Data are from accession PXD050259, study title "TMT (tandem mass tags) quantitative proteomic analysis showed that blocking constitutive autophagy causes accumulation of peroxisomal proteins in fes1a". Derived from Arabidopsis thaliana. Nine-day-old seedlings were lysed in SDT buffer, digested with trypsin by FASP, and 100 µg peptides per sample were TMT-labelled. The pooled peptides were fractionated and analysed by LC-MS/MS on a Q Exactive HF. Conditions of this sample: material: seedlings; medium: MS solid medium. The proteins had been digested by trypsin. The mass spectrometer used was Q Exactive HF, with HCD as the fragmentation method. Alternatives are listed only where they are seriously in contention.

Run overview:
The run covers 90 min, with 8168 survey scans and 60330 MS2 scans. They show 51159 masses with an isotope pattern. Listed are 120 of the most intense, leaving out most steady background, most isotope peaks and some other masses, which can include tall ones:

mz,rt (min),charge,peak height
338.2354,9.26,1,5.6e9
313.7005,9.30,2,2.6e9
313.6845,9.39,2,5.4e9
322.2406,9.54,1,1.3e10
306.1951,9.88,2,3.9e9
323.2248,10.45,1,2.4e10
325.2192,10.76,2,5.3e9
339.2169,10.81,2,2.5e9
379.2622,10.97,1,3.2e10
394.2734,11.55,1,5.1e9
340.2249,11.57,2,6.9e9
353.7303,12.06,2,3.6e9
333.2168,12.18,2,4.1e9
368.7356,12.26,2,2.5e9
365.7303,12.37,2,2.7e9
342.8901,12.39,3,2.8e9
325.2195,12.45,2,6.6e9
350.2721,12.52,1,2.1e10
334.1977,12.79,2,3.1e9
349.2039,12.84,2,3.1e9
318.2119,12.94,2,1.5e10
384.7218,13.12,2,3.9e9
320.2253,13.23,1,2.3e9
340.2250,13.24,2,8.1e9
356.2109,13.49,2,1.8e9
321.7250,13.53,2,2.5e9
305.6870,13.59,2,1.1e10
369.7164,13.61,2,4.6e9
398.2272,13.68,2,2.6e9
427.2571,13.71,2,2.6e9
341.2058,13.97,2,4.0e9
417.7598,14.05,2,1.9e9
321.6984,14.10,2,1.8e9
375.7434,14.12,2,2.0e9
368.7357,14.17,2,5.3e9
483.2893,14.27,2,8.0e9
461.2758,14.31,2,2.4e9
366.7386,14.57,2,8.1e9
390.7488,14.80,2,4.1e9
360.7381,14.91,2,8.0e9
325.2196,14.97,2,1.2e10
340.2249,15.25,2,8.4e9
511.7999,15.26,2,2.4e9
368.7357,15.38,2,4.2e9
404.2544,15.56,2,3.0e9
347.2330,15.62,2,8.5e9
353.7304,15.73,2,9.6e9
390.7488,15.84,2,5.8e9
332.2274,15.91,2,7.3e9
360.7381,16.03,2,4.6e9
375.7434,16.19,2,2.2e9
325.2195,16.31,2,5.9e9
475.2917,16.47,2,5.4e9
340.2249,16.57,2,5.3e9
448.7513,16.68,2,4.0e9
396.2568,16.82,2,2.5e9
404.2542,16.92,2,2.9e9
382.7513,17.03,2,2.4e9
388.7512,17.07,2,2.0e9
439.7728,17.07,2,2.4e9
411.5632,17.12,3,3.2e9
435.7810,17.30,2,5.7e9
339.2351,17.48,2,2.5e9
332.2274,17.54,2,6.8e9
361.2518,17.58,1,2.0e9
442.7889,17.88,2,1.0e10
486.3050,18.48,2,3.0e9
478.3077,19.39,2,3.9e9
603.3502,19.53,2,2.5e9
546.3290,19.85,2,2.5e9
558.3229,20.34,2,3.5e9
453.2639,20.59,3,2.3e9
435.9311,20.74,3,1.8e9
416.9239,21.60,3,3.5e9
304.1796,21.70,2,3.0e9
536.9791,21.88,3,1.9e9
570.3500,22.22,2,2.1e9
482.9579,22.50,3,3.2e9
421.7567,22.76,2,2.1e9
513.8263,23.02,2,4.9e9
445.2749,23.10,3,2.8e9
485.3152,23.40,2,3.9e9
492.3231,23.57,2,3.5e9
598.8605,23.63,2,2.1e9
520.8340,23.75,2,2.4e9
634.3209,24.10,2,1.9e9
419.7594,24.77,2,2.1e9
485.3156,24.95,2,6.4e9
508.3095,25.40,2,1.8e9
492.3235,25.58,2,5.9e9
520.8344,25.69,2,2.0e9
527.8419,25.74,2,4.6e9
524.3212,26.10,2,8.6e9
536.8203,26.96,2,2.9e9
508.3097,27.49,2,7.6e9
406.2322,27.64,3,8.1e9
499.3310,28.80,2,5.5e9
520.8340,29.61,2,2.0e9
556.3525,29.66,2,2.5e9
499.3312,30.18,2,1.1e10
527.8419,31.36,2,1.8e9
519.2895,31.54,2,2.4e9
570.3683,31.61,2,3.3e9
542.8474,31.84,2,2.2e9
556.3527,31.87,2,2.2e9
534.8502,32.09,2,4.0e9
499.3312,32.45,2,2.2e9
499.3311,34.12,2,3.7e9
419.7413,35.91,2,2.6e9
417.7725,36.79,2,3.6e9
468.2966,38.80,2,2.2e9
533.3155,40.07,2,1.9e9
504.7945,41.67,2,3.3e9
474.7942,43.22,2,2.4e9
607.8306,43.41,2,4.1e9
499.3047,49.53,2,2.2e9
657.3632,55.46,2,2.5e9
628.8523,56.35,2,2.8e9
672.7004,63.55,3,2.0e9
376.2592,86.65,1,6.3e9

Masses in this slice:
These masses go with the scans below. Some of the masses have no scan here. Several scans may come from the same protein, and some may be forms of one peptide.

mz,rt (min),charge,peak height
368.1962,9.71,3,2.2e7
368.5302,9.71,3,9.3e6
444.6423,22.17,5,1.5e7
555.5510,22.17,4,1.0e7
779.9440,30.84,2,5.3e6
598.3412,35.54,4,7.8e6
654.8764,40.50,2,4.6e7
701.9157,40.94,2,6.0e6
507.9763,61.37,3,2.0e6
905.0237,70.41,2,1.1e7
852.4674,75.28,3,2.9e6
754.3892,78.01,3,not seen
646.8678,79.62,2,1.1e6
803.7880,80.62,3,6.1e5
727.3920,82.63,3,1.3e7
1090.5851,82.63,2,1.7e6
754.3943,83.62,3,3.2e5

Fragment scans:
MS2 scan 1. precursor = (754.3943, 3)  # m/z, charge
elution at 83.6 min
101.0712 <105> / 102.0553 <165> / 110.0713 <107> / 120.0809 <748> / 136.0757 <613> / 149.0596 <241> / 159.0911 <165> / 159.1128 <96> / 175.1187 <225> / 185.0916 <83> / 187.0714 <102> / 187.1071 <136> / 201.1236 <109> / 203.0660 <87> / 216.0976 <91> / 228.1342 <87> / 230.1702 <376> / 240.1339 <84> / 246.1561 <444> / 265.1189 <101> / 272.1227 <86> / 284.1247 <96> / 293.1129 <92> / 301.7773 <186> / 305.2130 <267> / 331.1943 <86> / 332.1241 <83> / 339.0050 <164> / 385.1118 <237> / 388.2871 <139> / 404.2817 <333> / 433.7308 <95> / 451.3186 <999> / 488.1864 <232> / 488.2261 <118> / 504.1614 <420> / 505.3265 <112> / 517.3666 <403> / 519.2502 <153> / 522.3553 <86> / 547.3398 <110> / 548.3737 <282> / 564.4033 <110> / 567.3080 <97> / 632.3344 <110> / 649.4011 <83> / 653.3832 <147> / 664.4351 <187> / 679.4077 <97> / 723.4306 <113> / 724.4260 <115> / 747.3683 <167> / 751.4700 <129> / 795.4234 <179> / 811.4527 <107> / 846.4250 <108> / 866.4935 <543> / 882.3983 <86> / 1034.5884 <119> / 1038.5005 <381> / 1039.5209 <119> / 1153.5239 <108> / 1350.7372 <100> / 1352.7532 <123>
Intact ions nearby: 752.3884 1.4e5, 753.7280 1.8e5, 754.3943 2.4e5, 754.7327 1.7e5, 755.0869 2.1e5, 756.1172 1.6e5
Proposed peptide: [TMTpro]-VLFSDVSAYEVDLGTDAR (prob. 0.99)
Ion assignments: 175.1187 = y1, 246.1561 = y2, 519.2502 = y5, 632.3344 = y6, 747.3683 = y7, 846.4250 = y8, 404.2817 = b1, 517.3666 = b2, 664.4351 = b3, 751.4700 = b4, 866.4935 = b5, 1034.5884 = b7-H2O, 102.0553 = imm(E), 120.0809 = imm(F), 136.0757 = imm(Y), 305.2130 = intact tag

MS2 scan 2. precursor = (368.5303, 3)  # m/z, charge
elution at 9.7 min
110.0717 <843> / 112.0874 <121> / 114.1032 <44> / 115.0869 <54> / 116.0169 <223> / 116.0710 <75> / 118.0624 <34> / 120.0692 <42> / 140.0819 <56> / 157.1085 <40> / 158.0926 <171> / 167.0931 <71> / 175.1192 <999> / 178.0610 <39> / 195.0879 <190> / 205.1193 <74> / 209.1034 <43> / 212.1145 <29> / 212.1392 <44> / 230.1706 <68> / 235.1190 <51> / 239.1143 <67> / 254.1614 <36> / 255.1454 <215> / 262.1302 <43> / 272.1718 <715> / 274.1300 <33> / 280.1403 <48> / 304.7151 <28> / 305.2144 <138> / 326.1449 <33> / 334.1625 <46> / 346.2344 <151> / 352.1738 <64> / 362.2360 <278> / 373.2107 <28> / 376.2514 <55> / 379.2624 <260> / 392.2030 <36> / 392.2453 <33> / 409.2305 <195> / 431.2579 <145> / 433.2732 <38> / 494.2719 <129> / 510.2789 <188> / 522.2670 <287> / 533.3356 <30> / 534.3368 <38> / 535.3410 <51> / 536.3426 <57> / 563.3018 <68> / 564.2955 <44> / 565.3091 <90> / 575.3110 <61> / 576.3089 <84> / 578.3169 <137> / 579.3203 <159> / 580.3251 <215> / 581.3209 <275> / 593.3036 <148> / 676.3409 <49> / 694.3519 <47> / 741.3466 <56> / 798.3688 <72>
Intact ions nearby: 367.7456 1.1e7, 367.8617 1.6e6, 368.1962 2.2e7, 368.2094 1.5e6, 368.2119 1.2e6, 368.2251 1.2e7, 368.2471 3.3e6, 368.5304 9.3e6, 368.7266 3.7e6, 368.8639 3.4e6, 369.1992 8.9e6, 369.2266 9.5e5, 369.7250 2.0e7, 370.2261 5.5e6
Proposed peptide: [TMTpro]-GC[Carbamidomethyl]ATHPR selected as M+1 (prob. 0.99)
Ion assignments: 175.1192 = y1, 272.1718 = y2, 409.2305 = y3, 205.1193 = y3++, 510.2789 = y4, 581.3209 = y5, 741.3466 = y6, 362.2360 = b1, 522.2670 = b2, 593.3036 = b3, 694.3519 = b4, 157.1085 = y1-H2O, 158.0926 = y1-NH3, 254.1614 = y2-H2O, 255.1454 = y2-NH3, 392.2030 = y3-NH3, 563.3018 = y5-H2O, 676.3409 = b4-H2O, 494.2719 = a2, 565.3091 = a3, 235.1190 = internal-HP, 239.1143 = internal-TH, 110.0717 = imm(H), 112.0874 = imm(R-NH3), 305.2144 = intact tag

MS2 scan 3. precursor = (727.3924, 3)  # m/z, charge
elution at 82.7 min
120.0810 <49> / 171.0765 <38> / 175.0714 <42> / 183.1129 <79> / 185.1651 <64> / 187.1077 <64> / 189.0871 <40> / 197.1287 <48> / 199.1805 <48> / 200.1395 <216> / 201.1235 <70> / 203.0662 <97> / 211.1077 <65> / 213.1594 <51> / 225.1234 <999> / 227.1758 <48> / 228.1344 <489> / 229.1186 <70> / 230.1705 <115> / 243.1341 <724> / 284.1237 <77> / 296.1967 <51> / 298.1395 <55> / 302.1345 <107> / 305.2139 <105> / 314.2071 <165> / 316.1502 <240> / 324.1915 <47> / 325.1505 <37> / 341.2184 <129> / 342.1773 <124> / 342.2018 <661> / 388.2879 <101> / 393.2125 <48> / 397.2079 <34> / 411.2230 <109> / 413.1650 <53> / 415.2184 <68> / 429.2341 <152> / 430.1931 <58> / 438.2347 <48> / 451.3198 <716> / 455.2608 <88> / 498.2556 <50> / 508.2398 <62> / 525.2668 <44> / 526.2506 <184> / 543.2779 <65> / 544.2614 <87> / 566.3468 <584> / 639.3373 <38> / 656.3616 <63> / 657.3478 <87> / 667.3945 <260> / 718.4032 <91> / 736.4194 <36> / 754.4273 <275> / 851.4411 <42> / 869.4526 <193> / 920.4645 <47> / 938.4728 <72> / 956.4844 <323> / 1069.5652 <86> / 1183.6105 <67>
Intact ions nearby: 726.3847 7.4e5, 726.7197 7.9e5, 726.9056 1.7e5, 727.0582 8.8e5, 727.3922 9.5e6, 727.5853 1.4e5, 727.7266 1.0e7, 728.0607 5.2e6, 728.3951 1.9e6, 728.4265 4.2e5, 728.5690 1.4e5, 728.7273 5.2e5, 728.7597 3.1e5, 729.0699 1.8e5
Proposed peptide: [Acetyl]-SLVSDLINLNLSDSTDK[TMTpro] (prob. 0.99)
Ion assignments: 451.3198 = y1, 566.3468 = y2, 667.3945 = y3, 754.4273 = y4, 869.4526 = y5, 956.4844 = y6, 1069.5652 = y7, 1183.6105 = y8, 243.1341 = b2, 342.2018 = b3, 429.2341 = b4, 544.2614 = b5, 657.3478 = b6, 736.4194 = y4-H2O, 851.4411 = y5-H2O, 938.4728 = y6-H2O, 225.1234 = b2-H2O, 324.1915 = b3-H2O, 411.2230 = b4-H2O, 526.2506 = b5-H2O, 639.3373 = b6-H2O, 314.2071 = a3, 171.0765 = internal-ST-H2O, 175.0714 = internal-SD-CO, 183.1129 = internal-LS-H2O, 185.1651 = internal-LV-CO, 187.1077 = internal-VS, 189.0871 = internal-ST, 199.1805 = internal-LI-CO, 200.1395 = internal-IN-CO, 201.1235 = internal-LS, 203.0662 = internal-SD, 213.1594 = internal-LV, 227.1758 = internal-LI, 228.1344 = internal-IN, 229.1186 = internal-DL, 284.1237 = internal-VSD-H2O, 298.1395 = internal-SDL-H2O, 302.1345 = internal-VSD, 316.1502 = internal-SDL, 341.2184 = internal-LIN, 342.1773 = internal-NLN, 415.2184 = internal-LVSD, 430.1931 = internal-NLSD, 455.2608 = internal-INLN, 305.2139 = intact tag

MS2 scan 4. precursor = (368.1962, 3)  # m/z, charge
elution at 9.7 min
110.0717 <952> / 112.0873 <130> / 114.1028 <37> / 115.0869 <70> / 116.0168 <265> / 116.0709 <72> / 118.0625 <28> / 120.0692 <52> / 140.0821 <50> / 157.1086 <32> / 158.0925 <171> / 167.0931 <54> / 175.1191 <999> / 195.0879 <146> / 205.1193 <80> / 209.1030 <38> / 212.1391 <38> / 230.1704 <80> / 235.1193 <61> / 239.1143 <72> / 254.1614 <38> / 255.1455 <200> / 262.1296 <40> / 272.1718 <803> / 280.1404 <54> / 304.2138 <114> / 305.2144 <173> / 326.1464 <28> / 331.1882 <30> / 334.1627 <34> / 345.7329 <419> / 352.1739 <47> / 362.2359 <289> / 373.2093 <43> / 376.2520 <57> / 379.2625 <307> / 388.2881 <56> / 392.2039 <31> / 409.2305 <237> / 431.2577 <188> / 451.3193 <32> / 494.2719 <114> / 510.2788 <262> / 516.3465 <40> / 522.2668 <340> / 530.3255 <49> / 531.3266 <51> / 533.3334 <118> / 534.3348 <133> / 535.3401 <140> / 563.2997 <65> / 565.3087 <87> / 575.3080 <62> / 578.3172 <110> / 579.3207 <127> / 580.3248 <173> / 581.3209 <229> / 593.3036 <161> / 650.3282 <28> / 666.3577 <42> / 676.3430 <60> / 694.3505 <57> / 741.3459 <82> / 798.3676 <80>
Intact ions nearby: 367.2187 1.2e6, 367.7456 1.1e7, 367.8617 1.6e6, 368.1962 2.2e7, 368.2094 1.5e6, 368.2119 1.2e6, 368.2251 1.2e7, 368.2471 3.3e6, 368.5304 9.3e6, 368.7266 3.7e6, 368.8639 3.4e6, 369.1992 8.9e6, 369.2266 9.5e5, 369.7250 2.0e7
Proposed peptide: [TMTpro]-GC[Carbamidomethyl]ATHPR (prob. 0.99)
Ion assignments: 175.1191 = y1, 272.1718 = y2, 409.2305 = y3, 205.1193 = y3++, 510.2788 = y4, 581.3209 = y5, 741.3459 = y6, 362.2359 = b1, 522.2668 = b2, 593.3036 = b3, 694.3505 = b4, 157.1086 = y1-H2O, 158.0925 = y1-NH3, 254.1614 = y2-H2O, 255.1455 = y2-NH3, 392.2039 = y3-NH3, 563.2997 = y5-H2O, 676.3430 = b4-H2O, 494.2719 = a2, 565.3087 = a3, 666.3577 = a4, 235.1193 = internal-HP, 239.1143 = internal-TH, 110.0717 = imm(H), 112.0873 = imm(R-NH3), 305.2144 = intact tag

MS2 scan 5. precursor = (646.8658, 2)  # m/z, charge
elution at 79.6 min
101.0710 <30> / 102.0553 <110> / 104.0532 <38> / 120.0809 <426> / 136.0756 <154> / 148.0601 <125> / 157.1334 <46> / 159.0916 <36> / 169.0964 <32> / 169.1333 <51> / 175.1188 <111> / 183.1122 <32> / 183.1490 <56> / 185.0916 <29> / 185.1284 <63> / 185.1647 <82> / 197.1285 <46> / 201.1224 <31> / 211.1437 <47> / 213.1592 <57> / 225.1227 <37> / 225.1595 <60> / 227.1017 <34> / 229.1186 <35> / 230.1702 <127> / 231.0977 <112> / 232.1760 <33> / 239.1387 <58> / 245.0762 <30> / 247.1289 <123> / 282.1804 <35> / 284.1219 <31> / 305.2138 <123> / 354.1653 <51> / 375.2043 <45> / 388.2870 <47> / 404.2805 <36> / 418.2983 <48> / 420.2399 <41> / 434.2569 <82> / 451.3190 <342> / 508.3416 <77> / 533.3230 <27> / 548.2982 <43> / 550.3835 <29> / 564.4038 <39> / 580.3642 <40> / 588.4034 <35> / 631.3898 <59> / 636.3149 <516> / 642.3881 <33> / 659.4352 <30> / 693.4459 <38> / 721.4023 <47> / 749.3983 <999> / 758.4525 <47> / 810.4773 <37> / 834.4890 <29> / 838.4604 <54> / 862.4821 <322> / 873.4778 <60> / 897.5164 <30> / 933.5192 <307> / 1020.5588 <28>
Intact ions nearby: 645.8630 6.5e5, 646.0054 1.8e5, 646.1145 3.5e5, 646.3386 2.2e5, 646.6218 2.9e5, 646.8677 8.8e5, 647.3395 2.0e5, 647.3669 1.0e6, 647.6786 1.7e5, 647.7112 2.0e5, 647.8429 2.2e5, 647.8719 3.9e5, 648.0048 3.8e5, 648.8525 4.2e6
Proposed peptide: [TMTpro]-ESDLLALVE (prob. 0.99)
Ion assignments: 148.0601 = y1, 247.1289 = y2, 434.2569 = b1, 636.3149 = b3, 749.3983 = b4, 862.4821 = b5, 933.5192 = b6, 229.1186 = y2-H2O, 721.4023 = a4, 834.4890 = a5, 157.1334 = internal-LA-CO, 185.1284 = internal-LA, 185.1647 = internal-LV-CO, 213.1592 = internal-LV, 102.0553 = imm(E), 305.2138 = intact tag

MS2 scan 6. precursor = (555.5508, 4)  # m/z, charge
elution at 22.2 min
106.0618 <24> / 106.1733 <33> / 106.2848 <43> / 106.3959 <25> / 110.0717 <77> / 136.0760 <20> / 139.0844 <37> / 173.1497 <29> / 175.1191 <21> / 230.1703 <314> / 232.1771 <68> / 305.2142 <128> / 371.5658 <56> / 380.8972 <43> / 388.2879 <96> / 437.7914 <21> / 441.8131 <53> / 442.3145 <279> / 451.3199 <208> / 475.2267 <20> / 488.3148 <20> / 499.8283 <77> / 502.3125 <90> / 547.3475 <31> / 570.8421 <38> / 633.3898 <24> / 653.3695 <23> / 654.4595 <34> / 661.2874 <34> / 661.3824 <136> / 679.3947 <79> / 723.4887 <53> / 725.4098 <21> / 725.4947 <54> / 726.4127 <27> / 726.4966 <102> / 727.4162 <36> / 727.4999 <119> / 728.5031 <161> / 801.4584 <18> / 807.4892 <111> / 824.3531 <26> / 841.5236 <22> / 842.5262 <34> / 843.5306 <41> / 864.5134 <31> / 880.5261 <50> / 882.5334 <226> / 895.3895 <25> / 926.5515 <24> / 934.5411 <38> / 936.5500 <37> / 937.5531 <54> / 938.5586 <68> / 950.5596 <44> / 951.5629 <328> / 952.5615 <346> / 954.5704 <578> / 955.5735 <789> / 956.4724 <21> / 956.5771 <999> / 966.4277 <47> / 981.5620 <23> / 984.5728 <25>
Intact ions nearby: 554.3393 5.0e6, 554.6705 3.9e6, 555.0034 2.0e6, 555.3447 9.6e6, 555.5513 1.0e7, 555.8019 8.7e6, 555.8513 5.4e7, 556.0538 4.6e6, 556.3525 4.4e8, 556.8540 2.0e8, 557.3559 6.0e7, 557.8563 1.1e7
Proposed peptide: [TMTpro]-HK[TMTpro]EHIAAYGEGNER (prob. 0.90)
Ion assignments: 175.1191 = y1, 475.2267 = y4, 661.2874 = y6, 824.3531 = y7, 895.3895 = y8, 966.4277 = y9, 437.7914 = b2++, 502.3125 = b3++, 570.8421 = b4++, 380.8972 = b4+++, 110.0717 = imm(H), 136.0760 = imm(Y), 305.2142 = intact tag

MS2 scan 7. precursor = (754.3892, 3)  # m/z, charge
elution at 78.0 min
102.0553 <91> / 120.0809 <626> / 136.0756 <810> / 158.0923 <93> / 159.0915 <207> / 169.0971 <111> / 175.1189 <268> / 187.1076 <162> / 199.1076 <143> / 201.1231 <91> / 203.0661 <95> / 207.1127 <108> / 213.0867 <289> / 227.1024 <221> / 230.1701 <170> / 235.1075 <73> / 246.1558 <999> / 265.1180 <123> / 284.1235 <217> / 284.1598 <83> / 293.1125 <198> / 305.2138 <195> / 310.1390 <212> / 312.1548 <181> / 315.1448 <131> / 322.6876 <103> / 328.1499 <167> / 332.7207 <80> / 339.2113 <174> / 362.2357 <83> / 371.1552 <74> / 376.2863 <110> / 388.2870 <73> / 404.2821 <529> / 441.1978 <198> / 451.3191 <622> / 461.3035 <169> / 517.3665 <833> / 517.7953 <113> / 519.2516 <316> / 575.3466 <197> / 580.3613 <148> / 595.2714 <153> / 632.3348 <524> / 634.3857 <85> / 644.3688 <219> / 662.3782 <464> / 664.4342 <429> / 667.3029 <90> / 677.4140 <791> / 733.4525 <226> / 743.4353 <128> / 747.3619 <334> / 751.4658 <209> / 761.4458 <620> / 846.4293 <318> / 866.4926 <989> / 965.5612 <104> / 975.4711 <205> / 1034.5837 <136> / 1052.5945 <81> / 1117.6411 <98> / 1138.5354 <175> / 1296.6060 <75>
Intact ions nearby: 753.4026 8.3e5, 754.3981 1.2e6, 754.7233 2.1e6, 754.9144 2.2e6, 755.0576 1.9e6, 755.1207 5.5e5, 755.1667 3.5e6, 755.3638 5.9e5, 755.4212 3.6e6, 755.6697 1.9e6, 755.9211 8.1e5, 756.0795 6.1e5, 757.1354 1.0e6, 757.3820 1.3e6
The same precursor as scan 1, but 6 min earlier. Recurring here: that scan's b4, b5, y1, y2, y5, y6, y7 and y8.
Proposed peptide: [TMTpro]-VLFSDVSAYEVDLGTDAR (prob. 0.99)
Ion assignments: 175.1189 = y1, 246.1558 = y2, 519.2516 = y5, 632.3348 = y6, 747.3619 = y7, 846.4293 = y8, 975.4711 = y9, 1138.5354 = y10, 1296.6060 = y12, 404.2821 = b1, 517.3665 = b2, 664.4342 = b3, 751.4658 = b4, 866.4926 = b5, 965.5612 = b6, 1052.5945 = b7, 158.0923 = y1-NH3, 733.4525 = b4-H2O, 1034.5837 = b7-H2O, 376.2863 = a1, 169.0971 = internal-VS-H2O, 187.1076 = internal-VS, 203.0661 = internal-SD, 207.1127 = internal-FS-CO, 235.1075 = internal-FS, 265.1180 = internal-YE-CO, 293.1125 = internal-YE, 102.0553 = imm(E), 120.0809 = imm(F), 136.0756 = imm(Y), 305.2138 = intact tag

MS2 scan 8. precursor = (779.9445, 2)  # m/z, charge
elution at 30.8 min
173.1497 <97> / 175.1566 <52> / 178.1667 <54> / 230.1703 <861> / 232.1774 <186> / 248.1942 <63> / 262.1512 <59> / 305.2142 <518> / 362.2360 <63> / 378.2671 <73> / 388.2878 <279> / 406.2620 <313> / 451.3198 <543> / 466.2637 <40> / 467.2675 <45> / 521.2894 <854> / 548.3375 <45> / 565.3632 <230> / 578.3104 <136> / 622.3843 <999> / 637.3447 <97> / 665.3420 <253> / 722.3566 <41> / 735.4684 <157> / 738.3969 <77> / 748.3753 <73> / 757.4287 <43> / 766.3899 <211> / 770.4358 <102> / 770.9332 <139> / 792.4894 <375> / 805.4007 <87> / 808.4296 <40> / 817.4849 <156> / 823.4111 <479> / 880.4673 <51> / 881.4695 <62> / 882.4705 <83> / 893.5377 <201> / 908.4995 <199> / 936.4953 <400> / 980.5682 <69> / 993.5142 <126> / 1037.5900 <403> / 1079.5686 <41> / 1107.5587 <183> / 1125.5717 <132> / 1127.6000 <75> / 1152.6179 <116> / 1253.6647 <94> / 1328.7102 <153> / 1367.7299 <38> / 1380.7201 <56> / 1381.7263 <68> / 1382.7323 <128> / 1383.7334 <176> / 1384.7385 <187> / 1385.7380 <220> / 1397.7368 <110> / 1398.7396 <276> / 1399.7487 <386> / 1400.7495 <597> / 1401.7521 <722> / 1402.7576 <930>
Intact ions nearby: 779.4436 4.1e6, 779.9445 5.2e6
Proposed peptide: [TMTpro]-TDGSTGIGNK[TMTpro] selected as M+1 (prob. 0.99)
Ion assignments: 451.3198 = y1, 565.3632 = y2, 622.3843 = y3, 735.4684 = y4, 792.4894 = y5, 893.5377 = y6, 980.5682 = y7, 1037.5900 = y8, 1152.6179 = y9, 406.2620 = b1, 521.2894 = b2, 578.3104 = b3, 665.3420 = b4, 766.3899 = b5, 823.4111 = b6, 936.4953 = b7, 993.5142 = b8, 1107.5587 = b9, 548.3375 = y2-NH3, 748.3753 = b5-H2O, 805.4007 = b6-H2O, 378.2671 = a1, 637.3447 = a4, 738.3969 = a5, 908.4995 = a7, 1079.5686 = a9, 770.4358 = precursor-H2O++, 770.9332 = precursor-NH3++, 305.2142 = intact tag

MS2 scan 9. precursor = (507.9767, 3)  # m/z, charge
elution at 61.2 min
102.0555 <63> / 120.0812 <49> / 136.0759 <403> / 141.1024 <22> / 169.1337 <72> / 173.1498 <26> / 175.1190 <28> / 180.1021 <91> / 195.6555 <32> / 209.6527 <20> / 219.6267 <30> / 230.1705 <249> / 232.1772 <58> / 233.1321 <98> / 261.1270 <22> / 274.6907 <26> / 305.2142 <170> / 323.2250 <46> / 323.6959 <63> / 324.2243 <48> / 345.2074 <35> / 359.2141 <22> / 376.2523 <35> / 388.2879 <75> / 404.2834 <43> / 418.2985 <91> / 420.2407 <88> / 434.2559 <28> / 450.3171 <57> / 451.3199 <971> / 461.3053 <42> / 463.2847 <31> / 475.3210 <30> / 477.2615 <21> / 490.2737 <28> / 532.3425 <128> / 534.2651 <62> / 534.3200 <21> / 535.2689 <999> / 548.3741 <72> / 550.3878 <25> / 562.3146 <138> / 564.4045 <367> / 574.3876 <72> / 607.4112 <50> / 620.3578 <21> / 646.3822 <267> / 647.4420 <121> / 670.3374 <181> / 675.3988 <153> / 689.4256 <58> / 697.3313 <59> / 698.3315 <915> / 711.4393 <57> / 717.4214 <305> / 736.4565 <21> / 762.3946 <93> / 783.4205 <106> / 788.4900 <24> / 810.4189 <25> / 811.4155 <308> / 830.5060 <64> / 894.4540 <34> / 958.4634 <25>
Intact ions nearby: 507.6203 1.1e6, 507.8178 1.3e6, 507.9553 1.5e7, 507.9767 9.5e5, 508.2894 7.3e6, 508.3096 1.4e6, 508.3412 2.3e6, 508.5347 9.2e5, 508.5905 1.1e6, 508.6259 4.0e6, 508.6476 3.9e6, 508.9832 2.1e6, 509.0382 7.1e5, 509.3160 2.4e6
Proposed peptide: [TMTpro]-NVEDLVPK[TMTpro] (prob. 0.55)
Ion assignments: 451.3199 = y1, 548.3741 = y2, 274.6907 = y2++, 647.4420 = y3, 324.2243 = y3++, 762.3946 = b4, 102.0555 = imm(E), 305.2142 = intact tag

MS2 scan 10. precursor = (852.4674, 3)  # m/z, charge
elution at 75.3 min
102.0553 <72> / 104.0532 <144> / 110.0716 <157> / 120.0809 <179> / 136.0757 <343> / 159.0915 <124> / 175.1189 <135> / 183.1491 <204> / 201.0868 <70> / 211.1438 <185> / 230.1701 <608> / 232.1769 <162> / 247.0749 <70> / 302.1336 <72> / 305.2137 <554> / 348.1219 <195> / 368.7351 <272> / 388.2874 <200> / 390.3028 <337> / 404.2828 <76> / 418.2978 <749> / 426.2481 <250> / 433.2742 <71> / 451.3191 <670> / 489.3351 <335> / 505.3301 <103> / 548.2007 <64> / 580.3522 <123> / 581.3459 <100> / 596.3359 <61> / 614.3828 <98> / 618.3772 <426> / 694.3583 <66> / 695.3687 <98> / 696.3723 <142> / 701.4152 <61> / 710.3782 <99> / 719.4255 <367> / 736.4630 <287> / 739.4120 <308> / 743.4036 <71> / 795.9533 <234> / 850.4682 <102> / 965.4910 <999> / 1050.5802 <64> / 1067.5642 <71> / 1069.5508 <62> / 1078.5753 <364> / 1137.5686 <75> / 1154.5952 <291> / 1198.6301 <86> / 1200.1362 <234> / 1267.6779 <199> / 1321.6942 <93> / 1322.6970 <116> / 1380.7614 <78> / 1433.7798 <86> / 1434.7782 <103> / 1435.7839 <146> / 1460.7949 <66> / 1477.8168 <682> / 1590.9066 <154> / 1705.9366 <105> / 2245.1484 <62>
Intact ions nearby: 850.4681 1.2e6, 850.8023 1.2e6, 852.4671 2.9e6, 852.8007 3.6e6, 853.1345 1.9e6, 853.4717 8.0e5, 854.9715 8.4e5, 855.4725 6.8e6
Proposed peptide: [TMTpro]-LAETMDLPIISTDDREK[TMTpro] (prob. 0.99)
Ion assignments: 451.3191 = y1, 736.4630 = y3, 368.7351 = y3++, 426.2481 = y4++, 1067.5642 = y6, 1154.5952 = y7, 1267.6779 = y8, 1380.7614 = y9, 1477.8168 = y10, 739.4120 = y10++, 1590.9066 = y11, 795.9533 = y11++, 1705.9366 = y12, 1069.5508 = y16++, 418.2978 = b1, 489.3351 = b2, 618.3772 = b3, 719.4255 = b4, 850.4682 = b5, 965.4910 = b6, 1078.5753 = b7, 1137.5686 = y7-NH3, 1460.7949 = y10-NH3, 701.4152 = b4-H2O, 390.3028 = a1, 1050.5802 = a7, 183.1491 = internal-LP-CO, 201.0868 = internal-AE, 211.1438 = internal-LP, 247.0749 = internal-MD, 302.1336 = internal-AET, 348.1219 = internal-TMD, 102.0553 = imm(E), 104.0532 = imm(M), 305.2137 = intact tag

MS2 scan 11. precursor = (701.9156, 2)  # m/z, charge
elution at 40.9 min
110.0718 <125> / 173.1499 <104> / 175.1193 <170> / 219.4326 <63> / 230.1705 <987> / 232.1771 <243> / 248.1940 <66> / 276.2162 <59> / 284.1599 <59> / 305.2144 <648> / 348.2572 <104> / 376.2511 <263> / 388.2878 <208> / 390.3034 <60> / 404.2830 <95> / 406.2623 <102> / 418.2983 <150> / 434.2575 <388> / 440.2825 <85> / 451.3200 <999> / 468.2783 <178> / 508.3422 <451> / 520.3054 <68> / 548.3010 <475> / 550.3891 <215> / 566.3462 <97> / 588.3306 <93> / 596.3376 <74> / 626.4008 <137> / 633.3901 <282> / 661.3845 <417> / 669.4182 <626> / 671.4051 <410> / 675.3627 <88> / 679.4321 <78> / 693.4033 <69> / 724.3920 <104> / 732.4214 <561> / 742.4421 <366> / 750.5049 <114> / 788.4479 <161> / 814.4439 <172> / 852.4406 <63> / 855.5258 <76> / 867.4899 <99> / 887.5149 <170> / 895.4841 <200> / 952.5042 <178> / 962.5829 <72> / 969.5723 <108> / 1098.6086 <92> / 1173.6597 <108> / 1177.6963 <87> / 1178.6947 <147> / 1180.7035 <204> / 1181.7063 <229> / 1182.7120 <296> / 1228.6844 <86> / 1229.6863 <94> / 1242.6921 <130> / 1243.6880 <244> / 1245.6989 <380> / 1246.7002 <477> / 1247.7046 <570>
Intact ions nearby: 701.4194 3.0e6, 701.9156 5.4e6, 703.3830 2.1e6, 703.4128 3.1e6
Proposed peptide: [TMTpro]-ENIAYGK[TMTpro] (prob. 0.99)
Ion assignments: 451.3200 = y1, 508.3422 = y2, 671.4051 = y3, 742.4421 = y4, 855.5258 = y5, 969.5723 = y6, 434.2575 = b1, 548.3010 = b2, 661.3845 = b3, 732.4214 = b4, 895.4841 = b5, 952.5042 = b6, 406.2623 = a1, 520.3054 = a2, 633.3901 = a3, 867.4899 = a5, 693.4033 = precursor-NH3++, 305.2144 = intact tag

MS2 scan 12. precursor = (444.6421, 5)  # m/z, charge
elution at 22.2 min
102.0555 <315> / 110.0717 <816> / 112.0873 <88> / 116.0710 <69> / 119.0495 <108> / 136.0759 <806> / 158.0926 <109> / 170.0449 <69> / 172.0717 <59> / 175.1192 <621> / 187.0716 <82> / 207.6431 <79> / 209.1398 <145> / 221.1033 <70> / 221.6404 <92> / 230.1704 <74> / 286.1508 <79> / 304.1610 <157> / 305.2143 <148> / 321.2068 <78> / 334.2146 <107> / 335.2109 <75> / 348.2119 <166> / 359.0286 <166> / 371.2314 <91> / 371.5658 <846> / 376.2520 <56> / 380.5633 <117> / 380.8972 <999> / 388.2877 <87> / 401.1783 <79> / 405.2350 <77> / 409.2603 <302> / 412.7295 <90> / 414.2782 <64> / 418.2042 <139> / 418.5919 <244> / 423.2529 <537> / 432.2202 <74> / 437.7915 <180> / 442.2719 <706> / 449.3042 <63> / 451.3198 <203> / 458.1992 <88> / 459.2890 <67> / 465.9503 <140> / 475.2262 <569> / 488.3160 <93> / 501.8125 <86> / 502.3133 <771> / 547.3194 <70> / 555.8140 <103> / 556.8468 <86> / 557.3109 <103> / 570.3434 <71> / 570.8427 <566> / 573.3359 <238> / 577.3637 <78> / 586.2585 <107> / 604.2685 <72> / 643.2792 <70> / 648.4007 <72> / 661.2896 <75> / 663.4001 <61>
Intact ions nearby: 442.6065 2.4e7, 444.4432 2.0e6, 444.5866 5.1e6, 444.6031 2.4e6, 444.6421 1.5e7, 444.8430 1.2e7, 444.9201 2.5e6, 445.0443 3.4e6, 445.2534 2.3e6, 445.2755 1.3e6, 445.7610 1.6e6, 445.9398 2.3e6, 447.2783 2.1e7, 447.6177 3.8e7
Same neutral mass as scan 6, in a different charge state and at about the same time. The peaks in common include scan 6's b2++, b3++, b4++, b4+++, y1, y4 and y6.
Proposed peptide: [TMTpro]-HK[TMTpro]EHIAAYGEGNER (prob. 0.99)
Ion assignments: 175.1192 = y1, 304.1610 = y2, 418.2042 = y3, 475.2262 = y4, 604.2685 = y5, 661.2896 = y6, 442.2719 = b1, 221.6404 = b1++, 437.7915 = b2++, 502.3133 = b3++, 335.2109 = b3+++, 570.8427 = b4++, 380.8972 = b4+++, 418.5919 = b5+++, 465.9503 = b7+++, 158.0926 = y1-NH3, 286.1508 = y2-H2O, 401.1783 = y3-NH3, 458.1992 = y4-NH3, 586.2585 = y5-H2O, 643.2792 = y6-H2O, 414.2782 = a1, 172.0717 = internal-GN, 187.0716 = internal-GE, 102.0555 = imm(E), 110.0717 = imm(H), 112.0873 = imm(R-NH3), 136.0759 = imm(Y), 305.2143 = intact tag

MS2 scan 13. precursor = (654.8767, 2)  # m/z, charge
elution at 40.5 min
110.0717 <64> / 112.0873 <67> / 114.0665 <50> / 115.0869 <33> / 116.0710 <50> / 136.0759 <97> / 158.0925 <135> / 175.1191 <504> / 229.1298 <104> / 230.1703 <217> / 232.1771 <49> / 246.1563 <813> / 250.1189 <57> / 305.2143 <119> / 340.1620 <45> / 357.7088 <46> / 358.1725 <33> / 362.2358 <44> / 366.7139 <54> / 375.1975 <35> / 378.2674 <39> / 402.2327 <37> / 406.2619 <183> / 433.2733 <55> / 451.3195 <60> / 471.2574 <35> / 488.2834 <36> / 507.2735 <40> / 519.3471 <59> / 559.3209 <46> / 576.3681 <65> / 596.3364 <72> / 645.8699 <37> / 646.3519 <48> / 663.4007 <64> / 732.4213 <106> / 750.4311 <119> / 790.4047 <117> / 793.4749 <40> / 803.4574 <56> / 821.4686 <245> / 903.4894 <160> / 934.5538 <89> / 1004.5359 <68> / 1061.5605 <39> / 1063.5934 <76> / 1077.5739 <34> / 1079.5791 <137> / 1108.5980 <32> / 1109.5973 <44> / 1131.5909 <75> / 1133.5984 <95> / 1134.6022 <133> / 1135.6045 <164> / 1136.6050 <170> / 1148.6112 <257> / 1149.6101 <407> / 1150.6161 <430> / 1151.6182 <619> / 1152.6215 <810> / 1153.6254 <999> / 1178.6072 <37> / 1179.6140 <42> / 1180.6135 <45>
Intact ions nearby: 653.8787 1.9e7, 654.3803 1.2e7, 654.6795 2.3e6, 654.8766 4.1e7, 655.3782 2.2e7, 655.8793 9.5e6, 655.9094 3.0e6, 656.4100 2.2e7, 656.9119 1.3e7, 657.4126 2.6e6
Proposed peptide: [TMTpro]-TLGSSALEAR (prob. 0.99)
Ion assignments: 175.1191 = y1, 246.1563 = y2, 375.1975 = y3, 488.2834 = y4, 559.3209 = y5, 646.3519 = y6, 790.4047 = y8, 903.4894 = y9, 406.2619 = b1, 519.3471 = b2, 576.3681 = b3, 663.4007 = b4, 750.4311 = b5, 821.4686 = b6, 934.5538 = b7, 1063.5934 = b8, 158.0925 = y1-NH3, 229.1298 = y2-NH3, 358.1725 = y3-NH3, 471.2574 = y4-NH3, 732.4213 = b5-H2O, 803.4574 = b6-H2O, 378.2674 = a1, 793.4749 = a6, 645.8699 = precursor-H2O++, 112.0873 = imm(R-NH3), 305.2143 = intact tag

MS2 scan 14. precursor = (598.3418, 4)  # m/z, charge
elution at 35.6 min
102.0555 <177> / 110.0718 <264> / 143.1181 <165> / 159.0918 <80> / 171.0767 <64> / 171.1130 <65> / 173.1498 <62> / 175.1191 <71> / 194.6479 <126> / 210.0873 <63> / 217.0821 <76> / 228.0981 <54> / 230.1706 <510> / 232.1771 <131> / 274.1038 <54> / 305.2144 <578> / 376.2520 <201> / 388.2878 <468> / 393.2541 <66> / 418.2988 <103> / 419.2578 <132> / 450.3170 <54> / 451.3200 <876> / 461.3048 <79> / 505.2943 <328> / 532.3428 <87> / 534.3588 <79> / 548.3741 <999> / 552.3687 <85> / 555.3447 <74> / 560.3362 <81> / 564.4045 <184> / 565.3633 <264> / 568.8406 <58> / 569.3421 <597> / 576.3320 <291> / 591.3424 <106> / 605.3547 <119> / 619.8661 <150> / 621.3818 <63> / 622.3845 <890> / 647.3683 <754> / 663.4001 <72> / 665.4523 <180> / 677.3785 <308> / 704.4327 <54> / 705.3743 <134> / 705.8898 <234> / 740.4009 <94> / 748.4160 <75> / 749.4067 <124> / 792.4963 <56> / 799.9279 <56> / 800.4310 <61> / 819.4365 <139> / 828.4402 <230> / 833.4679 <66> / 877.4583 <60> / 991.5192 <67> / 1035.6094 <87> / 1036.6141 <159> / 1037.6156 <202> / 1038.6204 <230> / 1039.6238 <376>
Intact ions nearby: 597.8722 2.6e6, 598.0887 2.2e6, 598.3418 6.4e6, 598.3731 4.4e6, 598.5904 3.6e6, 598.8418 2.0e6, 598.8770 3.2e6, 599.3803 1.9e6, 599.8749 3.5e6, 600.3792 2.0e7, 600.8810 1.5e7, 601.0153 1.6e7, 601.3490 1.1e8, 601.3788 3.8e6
Proposed peptide: [TMTpro]-AEAEK[TMTpro]TDGSTGIGNK[TMTpro] (prob. 0.99)
Ion assignments: 451.3200 = y1, 565.3633 = y2, 622.3845 = y3, 792.4963 = y5, 376.2520 = b1, 505.2943 = b2, 576.3320 = b3, 705.3743 = b4, 569.3421 = b5++, 619.8661 = b6++, 677.3785 = b7++, 705.8898 = b8++, 749.4067 = b9++, 799.9279 = b10++, 828.4402 = b11++, 605.3547 = y3-NH3, 560.3362 = b5-H2O++, 740.4009 = b9-H2O++, 819.4365 = b11-H2O++, 143.1181 = internal-GI-CO, 171.1130 = internal-GI, 217.0821 = internal-TD, 274.1038 = internal-TDG, 534.3588 = internal-K[TMTpro]T, 663.4001 = internal-EK[TMTpro]T, 102.0555 = imm(E), 305.2144 = intact tag, 800.4310 = b10++ M+1

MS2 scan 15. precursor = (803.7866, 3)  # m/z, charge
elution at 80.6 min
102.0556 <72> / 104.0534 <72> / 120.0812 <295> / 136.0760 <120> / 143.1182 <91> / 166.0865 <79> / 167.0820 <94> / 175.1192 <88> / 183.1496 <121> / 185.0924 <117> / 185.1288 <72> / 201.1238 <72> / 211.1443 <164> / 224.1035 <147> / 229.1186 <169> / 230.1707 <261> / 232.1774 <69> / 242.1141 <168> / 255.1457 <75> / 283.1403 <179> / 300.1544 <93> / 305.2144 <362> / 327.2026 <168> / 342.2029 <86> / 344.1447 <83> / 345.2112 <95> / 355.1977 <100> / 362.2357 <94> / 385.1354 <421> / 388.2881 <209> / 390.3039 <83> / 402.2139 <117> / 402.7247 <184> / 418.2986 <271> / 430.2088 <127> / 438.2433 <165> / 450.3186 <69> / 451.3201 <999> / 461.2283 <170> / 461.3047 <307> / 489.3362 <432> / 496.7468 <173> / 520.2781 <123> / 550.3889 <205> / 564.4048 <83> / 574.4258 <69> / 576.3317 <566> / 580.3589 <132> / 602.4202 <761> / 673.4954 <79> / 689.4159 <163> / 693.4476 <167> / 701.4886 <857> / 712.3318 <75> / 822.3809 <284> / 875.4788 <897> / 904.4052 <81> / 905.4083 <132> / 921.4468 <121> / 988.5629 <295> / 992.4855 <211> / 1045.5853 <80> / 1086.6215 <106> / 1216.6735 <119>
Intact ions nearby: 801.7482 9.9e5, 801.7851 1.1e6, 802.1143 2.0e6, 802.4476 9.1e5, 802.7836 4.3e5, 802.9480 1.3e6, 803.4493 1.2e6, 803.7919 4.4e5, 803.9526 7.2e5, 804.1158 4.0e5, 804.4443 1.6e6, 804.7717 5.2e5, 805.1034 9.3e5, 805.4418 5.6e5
Proposed peptide: [TMTpro]-SEDADVALEGLVNVLEK[TMTpro] (prob. 0.90)
Ion assignments: 451.3201 = y1, 580.3589 = y2, 693.4476 = y3, 822.3809 = b5, 921.4468 = b6, 992.4855 = b7, 102.0556 = imm(E), 305.2144 = intact tag

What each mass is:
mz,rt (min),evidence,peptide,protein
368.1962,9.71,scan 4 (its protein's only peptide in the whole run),[TMTpro]-GC[Carbamidomethyl]ATHPR,BHLH130 (or a close relative) (rests on one peptide)
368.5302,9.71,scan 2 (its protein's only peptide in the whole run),[TMTpro]-GC[Carbamidomethyl]ATHPR selected as M+1,BHLH130 (or a close relative) (rests on one peptide)
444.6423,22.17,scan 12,[TMTpro]-HK[TMTpro]EHIAAYGEGNER,GLN1-1 (or a close relative)
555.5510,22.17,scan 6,[TMTpro]-HK[TMTpro]EHIAAYGEGNER,GLN1-1 (or a close relative)
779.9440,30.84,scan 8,[TMTpro]-TDGSTGIGNK[TMTpro] selected as M+1,RACK1B
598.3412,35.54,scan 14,[TMTpro]-AEAEK[TMTpro]TDGSTGIGNK[TMTpro],RACK1B
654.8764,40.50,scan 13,[TMTpro]-TLGSSALEAR,Importin N-terminal domain-containing protein (A0A178VBV4)
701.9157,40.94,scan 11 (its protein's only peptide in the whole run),[TMTpro]-ENIAYGK[TMTpro],ABCB21 (or a close relative) (rests on one peptide)
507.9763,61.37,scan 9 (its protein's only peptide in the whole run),[TMTpro]-NVEDLVPK[TMTpro] (uncertain),"DRP3B, if the peptide is right (rests on one peptide)"
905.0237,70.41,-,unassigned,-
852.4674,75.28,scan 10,[TMTpro]-LAETMDLPIISTDDREK[TMTpro],Importin N-terminal domain-containing protein (A0A178VBV4)
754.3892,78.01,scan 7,[TMTpro]-VLFSDVSAYEVDLGTDAR,CPN10-2
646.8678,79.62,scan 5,[TMTpro]-ESDLLALVE,CPN10-2
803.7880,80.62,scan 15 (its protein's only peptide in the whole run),[TMTpro]-SEDADVALEGLVNVLEK[TMTpro],At5g17760 (rests on one peptide)
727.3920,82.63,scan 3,[Acetyl]-SLVSDLINLNLSDSTDK[TMTpro],GLN1-1
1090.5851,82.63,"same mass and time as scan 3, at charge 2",[Acetyl]-SLVSDLINLNLSDSTDK[TMTpro],GLN1-1
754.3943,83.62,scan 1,[TMTpro]-VLFSDVSAYEVDLGTDAR,CPN10-2

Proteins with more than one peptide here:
- Scans 1, 5 and 7: 2 peptides of 10 kDa chaperonin 2, chloroplastic (CPN10-2, O80504). These scans cover residues 108-125 and 131-139 of its 139 residues.
- Scans 3, 6 and 12: 2 peptides of Glutamine synthetase cytosolic isozyme 1-1 (GLN1-1, Q56WN1). These scans cover residues 2-18 and 277-290 of its 356 residues. 1 of the peptides could also come from a close relative.
- Scans 8 and 14: 2 peptides of Small ribosomal subunit protein RACK1y (RACK1B, Q9C4Z6). These scans cover residues 277-291 of its 326 residues.
- Scans 10 and 13: 2 peptides of Importin N-terminal domain-containing protein (AXX17_At3g08530, A0A178VBV4). These scans cover residues 100-109 and 558-574 of its 873 residues.